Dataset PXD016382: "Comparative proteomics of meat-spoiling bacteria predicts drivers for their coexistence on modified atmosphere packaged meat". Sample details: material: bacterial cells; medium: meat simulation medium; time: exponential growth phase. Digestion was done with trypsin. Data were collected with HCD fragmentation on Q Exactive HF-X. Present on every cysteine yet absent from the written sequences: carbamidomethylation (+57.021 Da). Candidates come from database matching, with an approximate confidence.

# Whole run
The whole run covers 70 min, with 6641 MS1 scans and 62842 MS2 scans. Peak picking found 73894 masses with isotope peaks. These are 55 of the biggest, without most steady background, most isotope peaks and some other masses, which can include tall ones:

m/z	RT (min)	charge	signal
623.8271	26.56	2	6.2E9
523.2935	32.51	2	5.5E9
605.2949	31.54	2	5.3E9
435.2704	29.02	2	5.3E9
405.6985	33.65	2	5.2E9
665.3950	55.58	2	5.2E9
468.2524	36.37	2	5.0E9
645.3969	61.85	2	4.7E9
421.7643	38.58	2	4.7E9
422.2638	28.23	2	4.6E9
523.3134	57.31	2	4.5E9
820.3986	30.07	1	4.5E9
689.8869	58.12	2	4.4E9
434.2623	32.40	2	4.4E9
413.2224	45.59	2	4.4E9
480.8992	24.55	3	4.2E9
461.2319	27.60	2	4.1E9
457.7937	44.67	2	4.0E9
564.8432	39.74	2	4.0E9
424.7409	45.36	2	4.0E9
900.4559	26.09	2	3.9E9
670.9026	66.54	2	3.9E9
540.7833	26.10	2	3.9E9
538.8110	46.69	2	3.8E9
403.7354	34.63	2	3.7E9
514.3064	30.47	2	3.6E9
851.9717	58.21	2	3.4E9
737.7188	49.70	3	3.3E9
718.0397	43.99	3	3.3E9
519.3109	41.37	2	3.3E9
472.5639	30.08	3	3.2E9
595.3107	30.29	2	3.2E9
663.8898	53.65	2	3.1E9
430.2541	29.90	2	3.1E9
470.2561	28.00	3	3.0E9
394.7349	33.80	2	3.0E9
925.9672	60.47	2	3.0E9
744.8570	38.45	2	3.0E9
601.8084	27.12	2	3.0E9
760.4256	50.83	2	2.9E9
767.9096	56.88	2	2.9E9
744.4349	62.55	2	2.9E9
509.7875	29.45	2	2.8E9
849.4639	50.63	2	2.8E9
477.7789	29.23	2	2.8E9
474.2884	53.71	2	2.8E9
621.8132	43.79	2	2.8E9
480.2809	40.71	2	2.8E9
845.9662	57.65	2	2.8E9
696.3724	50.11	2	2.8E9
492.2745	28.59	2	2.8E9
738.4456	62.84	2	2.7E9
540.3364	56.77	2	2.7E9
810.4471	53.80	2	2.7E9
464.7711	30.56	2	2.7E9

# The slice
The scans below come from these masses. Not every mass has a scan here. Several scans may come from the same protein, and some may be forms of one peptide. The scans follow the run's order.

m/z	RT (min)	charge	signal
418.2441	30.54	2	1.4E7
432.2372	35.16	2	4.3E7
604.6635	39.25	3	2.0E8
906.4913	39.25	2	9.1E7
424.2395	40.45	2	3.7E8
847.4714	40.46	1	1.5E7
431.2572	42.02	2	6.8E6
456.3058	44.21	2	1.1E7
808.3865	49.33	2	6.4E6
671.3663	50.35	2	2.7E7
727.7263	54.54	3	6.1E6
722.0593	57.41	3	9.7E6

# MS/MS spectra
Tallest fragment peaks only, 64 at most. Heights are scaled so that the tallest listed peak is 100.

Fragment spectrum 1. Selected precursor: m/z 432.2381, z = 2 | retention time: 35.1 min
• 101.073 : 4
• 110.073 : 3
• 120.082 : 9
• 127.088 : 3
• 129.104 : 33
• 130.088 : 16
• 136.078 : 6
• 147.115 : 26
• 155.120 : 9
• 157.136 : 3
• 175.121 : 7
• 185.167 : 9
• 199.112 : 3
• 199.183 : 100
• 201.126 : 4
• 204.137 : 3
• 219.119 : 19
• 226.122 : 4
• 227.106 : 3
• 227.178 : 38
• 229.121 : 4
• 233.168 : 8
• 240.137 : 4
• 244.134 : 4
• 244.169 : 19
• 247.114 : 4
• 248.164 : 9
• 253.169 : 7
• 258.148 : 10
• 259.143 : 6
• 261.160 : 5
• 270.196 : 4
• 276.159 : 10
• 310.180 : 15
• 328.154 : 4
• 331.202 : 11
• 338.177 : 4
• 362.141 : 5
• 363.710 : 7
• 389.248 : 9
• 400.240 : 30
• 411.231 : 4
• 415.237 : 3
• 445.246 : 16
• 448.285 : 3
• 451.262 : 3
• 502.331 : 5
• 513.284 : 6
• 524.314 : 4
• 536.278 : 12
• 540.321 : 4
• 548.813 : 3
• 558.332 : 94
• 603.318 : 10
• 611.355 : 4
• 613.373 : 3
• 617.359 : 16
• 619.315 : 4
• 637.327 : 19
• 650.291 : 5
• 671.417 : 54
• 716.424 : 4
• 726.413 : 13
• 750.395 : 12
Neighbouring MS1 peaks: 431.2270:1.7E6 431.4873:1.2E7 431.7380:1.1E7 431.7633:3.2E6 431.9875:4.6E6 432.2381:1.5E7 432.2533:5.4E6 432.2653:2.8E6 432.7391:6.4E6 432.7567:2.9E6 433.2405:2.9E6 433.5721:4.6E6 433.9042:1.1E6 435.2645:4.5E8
Rank 1: M[Oxidation]VDIIEK
Confidence: 0.90
Source protein: Pyrimidine-nucleoside phosphorylase (RAK27_09365, A0AAW9JZE4)
Fragment assignments:
- 147.115: y1
- 276.159: y2
- 389.248: y3
- 502.331: y4
- 617.359: y5
- 716.424: y6
- 247.114: b2
- 362.141: b3
- 129.104: y1-H2O
- 130.088: y1-NH3
- 258.148: y2-H2O
- 411.231: b4-CH4SO
- 524.314: b5-CH4SO
- 219.119: a2
- 400.240: precursor-CH4SO^2+

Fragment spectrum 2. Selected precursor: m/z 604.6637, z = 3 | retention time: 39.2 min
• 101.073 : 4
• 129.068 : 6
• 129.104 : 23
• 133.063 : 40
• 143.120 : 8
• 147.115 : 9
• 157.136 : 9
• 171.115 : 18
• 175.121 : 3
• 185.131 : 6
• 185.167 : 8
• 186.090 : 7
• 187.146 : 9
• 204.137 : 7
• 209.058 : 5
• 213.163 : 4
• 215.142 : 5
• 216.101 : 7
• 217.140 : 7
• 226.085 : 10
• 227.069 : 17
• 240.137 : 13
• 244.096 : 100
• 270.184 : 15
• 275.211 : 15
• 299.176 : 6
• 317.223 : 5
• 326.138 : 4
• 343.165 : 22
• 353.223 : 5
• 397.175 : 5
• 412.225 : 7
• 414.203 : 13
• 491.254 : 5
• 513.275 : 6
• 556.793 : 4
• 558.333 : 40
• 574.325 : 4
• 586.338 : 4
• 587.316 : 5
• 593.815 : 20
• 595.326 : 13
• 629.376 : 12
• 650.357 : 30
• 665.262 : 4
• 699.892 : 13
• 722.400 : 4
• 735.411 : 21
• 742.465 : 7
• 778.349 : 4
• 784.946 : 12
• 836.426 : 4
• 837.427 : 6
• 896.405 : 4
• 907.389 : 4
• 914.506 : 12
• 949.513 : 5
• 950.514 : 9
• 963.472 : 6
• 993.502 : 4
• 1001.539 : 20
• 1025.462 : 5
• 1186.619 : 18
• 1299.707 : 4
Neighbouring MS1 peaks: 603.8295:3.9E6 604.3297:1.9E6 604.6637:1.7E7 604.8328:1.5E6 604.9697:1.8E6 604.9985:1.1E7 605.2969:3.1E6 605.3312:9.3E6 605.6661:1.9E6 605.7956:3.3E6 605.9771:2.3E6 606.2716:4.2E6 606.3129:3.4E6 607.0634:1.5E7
Rank 1: DQVAVIGQSGDLAPADKK
Confidence: 0.99
Source protein: Pyrimidine-nucleoside phosphorylase (RAK27_09365, A0AAW9JZE4)
Fragment assignments:
- 147.115: y1
- 275.211: y2
- 558.333: y5
- 629.376: y6
- 914.506: y9
- 1001.539: y10
- 1186.619: y12
- 593.815: y12^2+
- 1299.707: y13
- 650.357: y13^2+
- 699.892: y14^2+
- 735.411: y15^2+
- 784.946: y16^2+
- 244.096: b2
- 343.165: b3
- 414.203: b4
- 513.275: b5
- 129.104: y1-H2O
- 556.793: y11-NH3^2+
- 226.085: b2-H2O
- 227.069: b2-NH3
- 326.138: b3-NH3
- 397.175: b4-NH3
- 216.101: a2
- 143.120: int(VA-CO)
- 157.136: int(LA-CO)
- 171.115: int(VA)
- 185.131: int(LA)
- 185.167: int(VI-CO)
- 186.090: int(GQ)
- 213.163: int(VI)
- 240.137: int(APA)
- 270.184: int(VAV)
- 299.176: int(QVA)
- 353.223: int(LAPA)
- 412.225: int(PADK)
- 101.073: imm. Q

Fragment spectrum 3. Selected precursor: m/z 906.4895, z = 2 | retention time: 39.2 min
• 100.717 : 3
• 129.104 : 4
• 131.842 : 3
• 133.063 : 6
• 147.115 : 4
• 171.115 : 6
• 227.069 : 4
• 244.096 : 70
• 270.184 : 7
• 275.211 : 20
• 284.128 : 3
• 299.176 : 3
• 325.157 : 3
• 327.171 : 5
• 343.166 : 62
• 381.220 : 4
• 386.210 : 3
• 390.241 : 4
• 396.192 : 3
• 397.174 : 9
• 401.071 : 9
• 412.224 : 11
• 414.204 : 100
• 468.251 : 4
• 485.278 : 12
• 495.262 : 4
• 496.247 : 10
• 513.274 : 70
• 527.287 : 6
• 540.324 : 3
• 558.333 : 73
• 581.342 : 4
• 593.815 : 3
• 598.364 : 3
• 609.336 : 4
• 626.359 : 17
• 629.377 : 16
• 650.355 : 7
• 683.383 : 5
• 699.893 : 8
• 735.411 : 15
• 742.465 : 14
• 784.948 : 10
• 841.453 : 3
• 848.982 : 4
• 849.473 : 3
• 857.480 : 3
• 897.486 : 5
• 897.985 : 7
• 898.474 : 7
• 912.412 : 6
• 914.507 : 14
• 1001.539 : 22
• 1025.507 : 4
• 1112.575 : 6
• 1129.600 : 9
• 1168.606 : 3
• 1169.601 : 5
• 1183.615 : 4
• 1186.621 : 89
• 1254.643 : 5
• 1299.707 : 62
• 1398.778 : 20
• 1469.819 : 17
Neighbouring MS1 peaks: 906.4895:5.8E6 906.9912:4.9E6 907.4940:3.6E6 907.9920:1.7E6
The same neutral mass as scan 2, in a different charge state and at about the same time. Recurring here: that scan's y10, y12, y12^2+, y13, y13^2+, y14^2+, y15^2+ and y16^2+.
Rank 1: DQVAVIGQSGDLAPADKK
Confidence: 0.99
Source protein: Pyrimidine-nucleoside phosphorylase (RAK27_09365, A0AAW9JZE4)
Fragment assignments:
- 147.115: y1
- 275.211: y2
- 390.241: y3
- 558.333: y5
- 857.480: y8
- 914.507: y9
- 1001.539: y10
- 1129.600: y11
- 1186.621: y12
- 593.815: y12^2+
- 1299.707: y13
- 650.355: y13^2+
- 1398.778: y14
- 699.893: y14^2+
- 1469.819: y15
- 735.411: y15^2+
- 784.948: y16^2+
- 848.982: y17^2+
- 244.096: b2
- 343.166: b3
- 414.204: b4
- 513.274: b5
- 626.359: b6
- 683.383: b7
- 898.474: b9
- 1183.615: b12
- 1254.643: b13
- 129.104: y1-H2O
- 540.324: y5-H2O
- 1112.575: y11-NH3
- 1168.606: y12-H2O
- 1169.601: y12-NH3
- 227.069: b2-NH3
- 325.157: b3-H2O
- 396.192: b4-H2O
- 397.174: b4-NH3
- 495.262: b5-H2O
- 496.247: b5-NH3
- 609.336: b6-NH3
- 386.210: a4
- 485.278: a5
- 598.364: a6
- 897.486: precursor-H2O^2+
- 897.985: precursor-NH3^2+
- 171.115: int(VA)
- 270.184: int(VAV)
- 284.128: int(PAD)
- 299.176: int(QVA)
- 412.224: int(PADK)

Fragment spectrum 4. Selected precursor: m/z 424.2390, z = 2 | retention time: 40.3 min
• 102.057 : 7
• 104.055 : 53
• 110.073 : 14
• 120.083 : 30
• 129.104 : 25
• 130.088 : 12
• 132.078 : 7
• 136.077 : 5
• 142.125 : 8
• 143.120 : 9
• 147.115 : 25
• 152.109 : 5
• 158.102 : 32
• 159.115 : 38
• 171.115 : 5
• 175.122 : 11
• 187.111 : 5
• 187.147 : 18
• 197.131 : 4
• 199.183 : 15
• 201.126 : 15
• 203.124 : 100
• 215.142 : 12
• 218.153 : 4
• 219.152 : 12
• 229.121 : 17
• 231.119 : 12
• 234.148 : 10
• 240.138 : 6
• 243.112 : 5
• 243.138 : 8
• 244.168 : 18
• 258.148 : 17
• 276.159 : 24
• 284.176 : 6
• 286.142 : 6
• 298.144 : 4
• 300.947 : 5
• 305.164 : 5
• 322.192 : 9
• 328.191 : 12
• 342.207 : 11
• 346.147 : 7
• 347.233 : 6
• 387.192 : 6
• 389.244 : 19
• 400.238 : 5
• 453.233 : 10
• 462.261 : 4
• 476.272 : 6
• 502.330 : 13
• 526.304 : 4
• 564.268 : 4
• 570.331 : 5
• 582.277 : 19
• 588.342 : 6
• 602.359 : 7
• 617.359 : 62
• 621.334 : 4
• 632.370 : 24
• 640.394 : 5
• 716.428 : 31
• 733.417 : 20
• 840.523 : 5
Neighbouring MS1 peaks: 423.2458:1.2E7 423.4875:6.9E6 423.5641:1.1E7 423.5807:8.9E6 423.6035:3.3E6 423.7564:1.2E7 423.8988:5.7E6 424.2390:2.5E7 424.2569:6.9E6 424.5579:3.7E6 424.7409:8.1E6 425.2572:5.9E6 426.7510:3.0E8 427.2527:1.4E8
Against scan 1, this peptide measures about 16.00 Da lighter. Recurring here: scan 1's y1, y2, y3, y4, y5 and y6. Shifted by that mass: that scan's b2 to 231.119, b3 to 346.147.
Rank 1: MVDIIEK
Confidence: 0.99
Source protein: Pyrimidine-nucleoside phosphorylase (RAK27_09365, A0AAW9JZE4)
Fragment assignments:
- 147.115: y1
- 276.159: y2
- 389.244: y3
- 502.330: y4
- 617.359: y5
- 716.428: y6
- 231.119: b2
- 346.147: b3
- 129.104: y1-H2O
- 130.088: y1-NH3
- 258.148: y2-H2O
- 203.124: a2
- 201.126: int(DI-CO)
- 215.142: int(IE-CO)
- 229.121: int(DI)
- 243.138: int(IE)
- 328.191: int(VDI)
- 342.207: int(DII)
- 102.057: imm. E
- 104.055: imm. M

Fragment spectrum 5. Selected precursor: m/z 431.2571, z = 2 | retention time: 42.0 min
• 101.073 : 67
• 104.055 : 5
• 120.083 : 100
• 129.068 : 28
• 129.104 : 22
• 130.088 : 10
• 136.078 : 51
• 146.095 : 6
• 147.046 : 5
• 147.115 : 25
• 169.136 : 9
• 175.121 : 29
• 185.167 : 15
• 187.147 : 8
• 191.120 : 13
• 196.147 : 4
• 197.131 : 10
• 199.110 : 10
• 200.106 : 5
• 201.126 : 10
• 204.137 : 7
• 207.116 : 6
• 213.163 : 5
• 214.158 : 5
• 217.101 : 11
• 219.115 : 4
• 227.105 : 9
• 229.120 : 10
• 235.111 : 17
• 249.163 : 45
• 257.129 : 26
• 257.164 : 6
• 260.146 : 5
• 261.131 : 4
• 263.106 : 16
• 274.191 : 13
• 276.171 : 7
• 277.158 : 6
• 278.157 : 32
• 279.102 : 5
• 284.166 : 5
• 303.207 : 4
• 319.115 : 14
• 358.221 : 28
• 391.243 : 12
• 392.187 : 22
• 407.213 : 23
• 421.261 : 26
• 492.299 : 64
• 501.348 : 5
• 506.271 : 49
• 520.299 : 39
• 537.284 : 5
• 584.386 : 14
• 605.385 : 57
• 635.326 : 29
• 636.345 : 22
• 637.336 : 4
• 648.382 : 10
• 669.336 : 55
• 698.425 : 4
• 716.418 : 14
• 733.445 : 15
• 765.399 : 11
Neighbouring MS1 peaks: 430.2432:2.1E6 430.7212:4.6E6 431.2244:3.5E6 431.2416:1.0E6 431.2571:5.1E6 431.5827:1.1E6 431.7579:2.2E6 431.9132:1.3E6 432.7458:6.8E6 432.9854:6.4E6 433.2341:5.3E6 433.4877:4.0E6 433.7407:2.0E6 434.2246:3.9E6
Rank 1: GAQLAFVR
Confidence: 0.99
Source protein: SDR family oxidoreductase (RAK27_06495, A0AAW9K3L3)
Fragment assignments:
- 175.121: y1
- 274.191: y2
- 421.261: y3
- 492.299: y4
- 605.385: y5
- 733.445: y6
- 129.068: b2
- 257.129: b3
- 257.164: y2-NH3
- 716.418: y6-NH3
- 101.073: a2
- 120.083: imm. F

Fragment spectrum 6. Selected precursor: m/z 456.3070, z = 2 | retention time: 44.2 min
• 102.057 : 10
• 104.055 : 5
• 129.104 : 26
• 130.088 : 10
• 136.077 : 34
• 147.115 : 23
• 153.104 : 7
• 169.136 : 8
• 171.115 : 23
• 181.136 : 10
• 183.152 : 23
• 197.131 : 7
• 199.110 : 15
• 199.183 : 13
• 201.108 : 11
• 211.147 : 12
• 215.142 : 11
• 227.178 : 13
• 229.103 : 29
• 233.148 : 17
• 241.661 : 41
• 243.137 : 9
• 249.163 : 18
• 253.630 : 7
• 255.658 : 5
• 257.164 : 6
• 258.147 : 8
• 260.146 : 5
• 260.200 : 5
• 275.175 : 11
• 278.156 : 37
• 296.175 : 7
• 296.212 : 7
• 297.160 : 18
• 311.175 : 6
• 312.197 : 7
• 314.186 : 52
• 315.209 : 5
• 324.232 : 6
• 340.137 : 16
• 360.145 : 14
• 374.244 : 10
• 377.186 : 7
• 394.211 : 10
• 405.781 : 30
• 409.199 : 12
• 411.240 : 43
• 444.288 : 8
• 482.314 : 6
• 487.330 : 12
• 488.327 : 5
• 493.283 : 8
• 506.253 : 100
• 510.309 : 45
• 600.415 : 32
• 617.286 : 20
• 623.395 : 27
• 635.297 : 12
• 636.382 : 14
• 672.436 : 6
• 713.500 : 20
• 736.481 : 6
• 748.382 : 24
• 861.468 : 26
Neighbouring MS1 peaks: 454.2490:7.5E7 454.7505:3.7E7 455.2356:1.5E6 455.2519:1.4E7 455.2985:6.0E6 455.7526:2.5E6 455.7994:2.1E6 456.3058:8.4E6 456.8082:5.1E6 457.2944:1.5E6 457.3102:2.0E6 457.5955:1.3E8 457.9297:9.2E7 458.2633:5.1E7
Rank 1: TPILLVQK
Confidence: 0.99
Source protein: SDR family oxidoreductase (RAK27_06495, A0AAW9K3L3)
Fragment assignments:
- 147.115: y1
- 275.175: y2
- 374.244: y3
- 487.330: y4
- 600.415: y5
- 713.500: y6
- 405.781: y7^2+
- 199.110: b2
- 312.197: b3
- 129.104: y1-H2O
- 130.088: y1-NH3
- 257.164: y2-H2O
- 258.147: y2-NH3
- 171.115: a2

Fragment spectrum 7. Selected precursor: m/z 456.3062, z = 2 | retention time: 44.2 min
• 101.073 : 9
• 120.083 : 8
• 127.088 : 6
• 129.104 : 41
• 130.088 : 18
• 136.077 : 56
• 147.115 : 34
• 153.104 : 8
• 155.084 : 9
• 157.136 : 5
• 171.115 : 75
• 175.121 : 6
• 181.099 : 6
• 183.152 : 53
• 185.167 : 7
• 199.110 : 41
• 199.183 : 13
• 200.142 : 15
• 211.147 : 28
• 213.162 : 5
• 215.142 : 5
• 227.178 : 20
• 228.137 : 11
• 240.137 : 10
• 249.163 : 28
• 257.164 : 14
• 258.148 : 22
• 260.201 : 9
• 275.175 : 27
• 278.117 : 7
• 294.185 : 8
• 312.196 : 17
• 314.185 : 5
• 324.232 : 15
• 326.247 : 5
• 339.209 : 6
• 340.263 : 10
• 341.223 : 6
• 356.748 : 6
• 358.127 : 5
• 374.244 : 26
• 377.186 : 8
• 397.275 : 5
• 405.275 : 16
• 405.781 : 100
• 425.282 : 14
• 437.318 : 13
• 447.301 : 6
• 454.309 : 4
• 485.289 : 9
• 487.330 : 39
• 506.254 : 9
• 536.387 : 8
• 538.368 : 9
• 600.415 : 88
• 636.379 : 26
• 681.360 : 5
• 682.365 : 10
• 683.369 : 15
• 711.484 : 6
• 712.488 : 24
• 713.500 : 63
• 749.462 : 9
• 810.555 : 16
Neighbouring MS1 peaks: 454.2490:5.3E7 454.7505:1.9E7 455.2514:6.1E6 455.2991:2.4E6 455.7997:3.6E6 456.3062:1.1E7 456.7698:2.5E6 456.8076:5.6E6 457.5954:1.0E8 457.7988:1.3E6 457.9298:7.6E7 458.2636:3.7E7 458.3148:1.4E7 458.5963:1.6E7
Same precursor as scan 6 and at about the same time. Shared peaks include that scan's b3, y1, y2, y3, y4, y5, y6 and y7^2+.
Rank 1: TPILLVQK
Confidence: 0.99
Source protein: SDR family oxidoreductase (RAK27_06495, A0AAW9K3L3)
Fragment assignments:
- 147.115: y1
- 275.175: y2
- 374.244: y3
- 487.330: y4
- 600.415: y5
- 713.500: y6
- 810.555: y7
- 405.781: y7^2+
- 199.110: b2
- 312.196: b3
- 425.282: b4
- 538.368: b5
- 129.104: y1-H2O
- 130.088: y1-NH3
- 257.164: y2-H2O
- 258.148: y2-NH3
- 181.099: b2-H2O
- 294.185: b3-H2O
- 171.115: a2
- 447.301: precursor-H2O^2+
- 183.152: int(PI-CO)
- 185.167: int(LV-CO)
- 199.183: int(IL-CO)
- 200.142: int(VQ-CO)
- 211.147: int(PI)
- 213.162: int(LV)
- 227.178: int(IL)
- 228.137: int(VQ)
- 324.232: int(PIL)
- 326.247: int(LLV)
- 340.263: int(ILL)
- 341.223: int(LVQ)
- 437.318: int(PILL)
- 454.309: int(LLVQ)
- 536.387: int(PILLV)
- 101.073: imm. Q

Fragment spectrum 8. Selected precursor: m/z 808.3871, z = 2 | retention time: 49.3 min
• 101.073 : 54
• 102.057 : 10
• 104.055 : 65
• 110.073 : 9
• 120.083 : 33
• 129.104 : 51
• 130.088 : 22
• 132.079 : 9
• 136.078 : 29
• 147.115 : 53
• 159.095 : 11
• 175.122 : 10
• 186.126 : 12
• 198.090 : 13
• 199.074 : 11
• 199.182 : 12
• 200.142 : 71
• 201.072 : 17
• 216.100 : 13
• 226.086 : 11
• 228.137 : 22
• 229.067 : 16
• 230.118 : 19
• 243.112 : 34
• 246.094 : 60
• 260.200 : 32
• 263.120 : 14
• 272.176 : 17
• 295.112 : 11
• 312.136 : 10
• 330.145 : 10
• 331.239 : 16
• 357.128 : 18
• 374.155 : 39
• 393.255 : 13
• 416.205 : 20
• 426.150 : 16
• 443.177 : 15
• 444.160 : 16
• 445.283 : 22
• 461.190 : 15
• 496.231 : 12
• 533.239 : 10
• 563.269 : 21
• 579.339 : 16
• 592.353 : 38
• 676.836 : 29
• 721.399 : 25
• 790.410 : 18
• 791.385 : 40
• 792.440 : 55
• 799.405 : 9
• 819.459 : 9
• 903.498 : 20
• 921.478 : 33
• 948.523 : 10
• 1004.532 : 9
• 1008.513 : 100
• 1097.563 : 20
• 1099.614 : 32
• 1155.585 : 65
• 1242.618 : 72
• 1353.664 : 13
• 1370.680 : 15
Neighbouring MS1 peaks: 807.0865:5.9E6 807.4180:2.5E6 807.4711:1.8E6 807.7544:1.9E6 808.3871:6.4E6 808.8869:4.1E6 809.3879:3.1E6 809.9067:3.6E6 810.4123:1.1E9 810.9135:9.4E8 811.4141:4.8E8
Rank 1: MNQSFSEAEFNALK
Confidence: 0.99
Source protein: SDR family oxidoreductase (RAK27_06495, A0AAW9K3L3)
Fragment assignments:
- 147.115: y1
- 260.200: y2
- 331.239: y3
- 445.283: y4
- 592.353: y5
- 721.399: y6
- 792.440: y7
- 921.478: y8
- 1008.513: y9
- 1155.585: y10
- 1242.618: y11
- 1370.680: y12
- 246.094: b2
- 374.155: b3
- 461.190: b4
- 129.104: y1-H2O
- 130.088: y1-NH3
- 676.836: y12-H2O^2+
- 229.067: b2-NH3
- 357.128: b3-NH3
- 443.177: b4-H2O
- 444.160: b4-NH3
- 198.090: int(QS-H2O)
- 216.100: int(QS)
- 243.112: int(NQ)
- 312.136: int(NQS-H2O)
- 330.145: int(NQS)
- 101.073: imm. Q
- 102.057: imm. E
- 104.055: imm. M
- 120.083: imm. F

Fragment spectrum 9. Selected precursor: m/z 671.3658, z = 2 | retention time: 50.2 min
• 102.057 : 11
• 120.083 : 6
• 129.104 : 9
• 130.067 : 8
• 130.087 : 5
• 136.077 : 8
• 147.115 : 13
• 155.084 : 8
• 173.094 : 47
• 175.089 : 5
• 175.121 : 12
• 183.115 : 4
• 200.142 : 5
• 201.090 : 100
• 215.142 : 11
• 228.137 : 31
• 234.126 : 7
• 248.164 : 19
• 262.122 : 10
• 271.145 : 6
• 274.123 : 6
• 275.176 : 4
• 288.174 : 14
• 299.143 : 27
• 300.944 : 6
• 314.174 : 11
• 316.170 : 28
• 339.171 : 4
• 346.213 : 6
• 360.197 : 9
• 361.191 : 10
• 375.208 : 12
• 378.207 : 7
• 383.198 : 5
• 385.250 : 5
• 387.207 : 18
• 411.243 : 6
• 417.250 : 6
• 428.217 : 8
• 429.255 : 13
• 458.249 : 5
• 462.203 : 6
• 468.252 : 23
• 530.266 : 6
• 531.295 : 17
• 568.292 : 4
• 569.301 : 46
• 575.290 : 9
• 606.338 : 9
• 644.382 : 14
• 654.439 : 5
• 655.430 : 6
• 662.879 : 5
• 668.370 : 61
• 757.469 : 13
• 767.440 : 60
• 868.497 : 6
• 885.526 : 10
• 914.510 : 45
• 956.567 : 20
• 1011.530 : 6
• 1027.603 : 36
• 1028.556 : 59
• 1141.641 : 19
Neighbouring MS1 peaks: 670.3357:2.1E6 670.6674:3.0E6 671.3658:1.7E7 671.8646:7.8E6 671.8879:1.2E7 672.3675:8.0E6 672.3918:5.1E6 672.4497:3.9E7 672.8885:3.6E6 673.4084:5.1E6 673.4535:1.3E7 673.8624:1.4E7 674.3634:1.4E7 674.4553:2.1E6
Rank 1: AEINFVVTGYTK
Confidence: 0.99
Source protein: Pyrimidine-nucleoside phosphorylase (RAK27_09365, A0AAW9JZE4)
Fragment assignments:
- 147.115: y1
- 248.164: y2
- 468.252: y4
- 569.301: y5
- 668.370: y6
- 767.440: y7
- 914.510: y8
- 1028.556: y9
- 1141.641: y10
- 201.090: b2
- 314.174: b3
- 428.217: b4
- 575.290: b5
- 129.104: y1-H2O
- 130.087: y1-NH3
- 1011.530: y9-NH3
- 173.094: a2
- 200.142: int(IN-CO)
- 228.137: int(IN)
- 234.126: int(NF-CO)
- 262.122: int(NF)
- 361.191: int(NFV)
- 375.208: int(INF)
- 102.057: imm. E
- 120.083: imm. F
- 136.077: imm. Y

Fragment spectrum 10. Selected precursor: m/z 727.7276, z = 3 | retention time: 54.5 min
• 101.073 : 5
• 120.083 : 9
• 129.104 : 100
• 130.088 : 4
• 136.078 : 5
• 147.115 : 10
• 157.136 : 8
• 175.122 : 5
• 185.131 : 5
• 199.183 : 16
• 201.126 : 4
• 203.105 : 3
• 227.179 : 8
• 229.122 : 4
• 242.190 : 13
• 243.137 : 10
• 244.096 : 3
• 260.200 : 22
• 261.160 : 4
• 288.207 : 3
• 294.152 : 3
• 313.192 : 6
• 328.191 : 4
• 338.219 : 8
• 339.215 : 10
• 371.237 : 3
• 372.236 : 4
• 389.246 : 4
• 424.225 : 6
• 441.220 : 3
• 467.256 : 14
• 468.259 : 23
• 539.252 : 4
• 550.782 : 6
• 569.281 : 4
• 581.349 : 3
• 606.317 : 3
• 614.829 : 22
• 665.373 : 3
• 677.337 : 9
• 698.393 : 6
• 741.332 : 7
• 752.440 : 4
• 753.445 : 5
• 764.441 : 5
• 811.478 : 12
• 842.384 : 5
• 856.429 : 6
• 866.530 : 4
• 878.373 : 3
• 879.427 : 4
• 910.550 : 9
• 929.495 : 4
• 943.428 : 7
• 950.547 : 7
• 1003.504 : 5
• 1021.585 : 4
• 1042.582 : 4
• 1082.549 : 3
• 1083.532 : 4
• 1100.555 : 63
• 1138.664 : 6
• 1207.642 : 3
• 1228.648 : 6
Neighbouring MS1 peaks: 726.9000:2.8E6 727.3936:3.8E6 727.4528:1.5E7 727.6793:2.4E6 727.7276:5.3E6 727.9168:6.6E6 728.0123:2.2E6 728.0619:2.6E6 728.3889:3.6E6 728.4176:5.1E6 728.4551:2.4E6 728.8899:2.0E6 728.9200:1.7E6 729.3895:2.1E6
Rank 1: KIAAGADAIVLDVTTGDGAFM[Oxidation]K via the M+1 peak
Confidence: 0.99
Source protein: Pyrimidine-nucleoside phosphorylase (RAK27_09365, A0AAW9JZE4)
Fragment assignments:
- 147.115: y1
- 294.152: y2
- 441.220: y3
- 569.281: y5
- 741.332: y7
- 842.384: y8
- 943.428: y9
- 242.190: b2
- 698.393: b8
- 811.478: b9
- 910.550: b10
- 1138.664: b12
- 129.104: y1-H2O
- 130.088: y1-NH3
- 677.337: y7-CH4SO
- 879.427: y9-CH4SO
- 120.083: imm. F

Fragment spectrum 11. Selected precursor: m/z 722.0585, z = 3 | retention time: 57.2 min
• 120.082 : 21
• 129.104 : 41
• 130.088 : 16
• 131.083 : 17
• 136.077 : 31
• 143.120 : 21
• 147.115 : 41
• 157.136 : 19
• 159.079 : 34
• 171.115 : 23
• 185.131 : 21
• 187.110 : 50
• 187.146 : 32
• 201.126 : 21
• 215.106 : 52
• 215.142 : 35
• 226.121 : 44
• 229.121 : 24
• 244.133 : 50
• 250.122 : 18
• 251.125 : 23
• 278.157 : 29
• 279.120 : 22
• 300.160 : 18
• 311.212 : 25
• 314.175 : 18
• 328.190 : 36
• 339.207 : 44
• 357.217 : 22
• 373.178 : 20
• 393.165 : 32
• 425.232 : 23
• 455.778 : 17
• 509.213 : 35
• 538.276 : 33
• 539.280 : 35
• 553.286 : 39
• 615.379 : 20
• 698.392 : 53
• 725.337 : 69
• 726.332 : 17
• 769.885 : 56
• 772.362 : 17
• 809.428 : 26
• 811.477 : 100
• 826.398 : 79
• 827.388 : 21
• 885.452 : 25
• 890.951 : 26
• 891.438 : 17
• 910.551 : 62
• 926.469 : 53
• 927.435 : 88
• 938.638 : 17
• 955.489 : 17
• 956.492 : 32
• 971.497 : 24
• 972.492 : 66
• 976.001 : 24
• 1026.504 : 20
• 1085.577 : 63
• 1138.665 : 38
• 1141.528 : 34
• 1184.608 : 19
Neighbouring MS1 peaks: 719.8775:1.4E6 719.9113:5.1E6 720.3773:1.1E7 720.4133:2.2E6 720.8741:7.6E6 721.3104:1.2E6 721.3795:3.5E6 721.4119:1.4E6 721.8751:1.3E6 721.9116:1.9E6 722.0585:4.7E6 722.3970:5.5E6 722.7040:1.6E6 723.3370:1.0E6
Rank 1: KIAAGADAIVLDVTTGDGAFMK
Confidence: 0.99
Source protein: Pyrimidine-nucleoside phosphorylase (RAK27_09365, A0AAW9JZE4)
Fragment assignments:
- 147.115: y1
- 278.157: y2
- 425.232: y3
- 553.286: y5
- 725.337: y7
- 826.398: y8
- 927.435: y9
- 1026.504: y10
- 1141.528: y11
- 890.951: y18^2+
- 926.469: y19^2+
- 314.175: b7^2+
- 698.392: b8
- 811.477: b9
- 910.551: b10
- 455.778: b10^2+
- 1138.665: b12
- 129.104: y1-H2O
- 130.088: y1-NH3
- 300.160: int(DAI)
- 328.190: int(VLD)
- 120.082: imm. F

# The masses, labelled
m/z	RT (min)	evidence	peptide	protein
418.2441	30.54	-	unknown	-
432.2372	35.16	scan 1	M[Oxidation]VDIIEK	Pyrimidine-nucleoside phosphorylase (A0AAW9JZE4)
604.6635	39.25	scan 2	DQVAVIGQSGDLAPADKK	Pyrimidine-nucleoside phosphorylase (A0AAW9JZE4)
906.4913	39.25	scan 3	DQVAVIGQSGDLAPADKK	Pyrimidine-nucleoside phosphorylase (A0AAW9JZE4)
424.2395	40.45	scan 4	MVDIIEK	Pyrimidine-nucleoside phosphorylase (A0AAW9JZE4)
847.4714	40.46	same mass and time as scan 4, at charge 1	MVDIIEK	Pyrimidine-nucleoside phosphorylase (A0AAW9JZE4)
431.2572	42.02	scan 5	GAQLAFVR	SDR family oxidoreductase (A0AAW9K3L3)
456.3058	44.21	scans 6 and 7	TPILLVQK	SDR family oxidoreductase (A0AAW9K3L3)
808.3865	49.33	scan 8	MNQSFSEAEFNALK	SDR family oxidoreductase (A0AAW9K3L3)
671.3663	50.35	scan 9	AEINFVVTGYTK	Pyrimidine-nucleoside phosphorylase (A0AAW9JZE4)
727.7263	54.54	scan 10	KIAAGADAIVLDVTTGDGAFM[Oxidation]K via the M+1 peak	Pyrimidine-nucleoside phosphorylase (A0AAW9JZE4)
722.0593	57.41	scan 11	KIAAGADAIVLDVTTGDGAFMK	Pyrimidine-nucleoside phosphorylase (A0AAW9JZE4)

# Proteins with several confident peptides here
- Scans 1, 2, 3, 4, 9, 10 and 11: 4 peptides of Pyrimidine-nucleoside phosphorylase (RAK27_09365, A0AAW9JZE4). These scans cover residues 3-9, 19-30, 146-163 and 188-209 of its 433 residues.
- Scans 5, 6, 7 and 8: 3 peptides of SDR family oxidoreductase (RAK27_06495, A0AAW9K3L3). These scans cover residues 111-118, 154-161 and 186-199 of its 241 residues.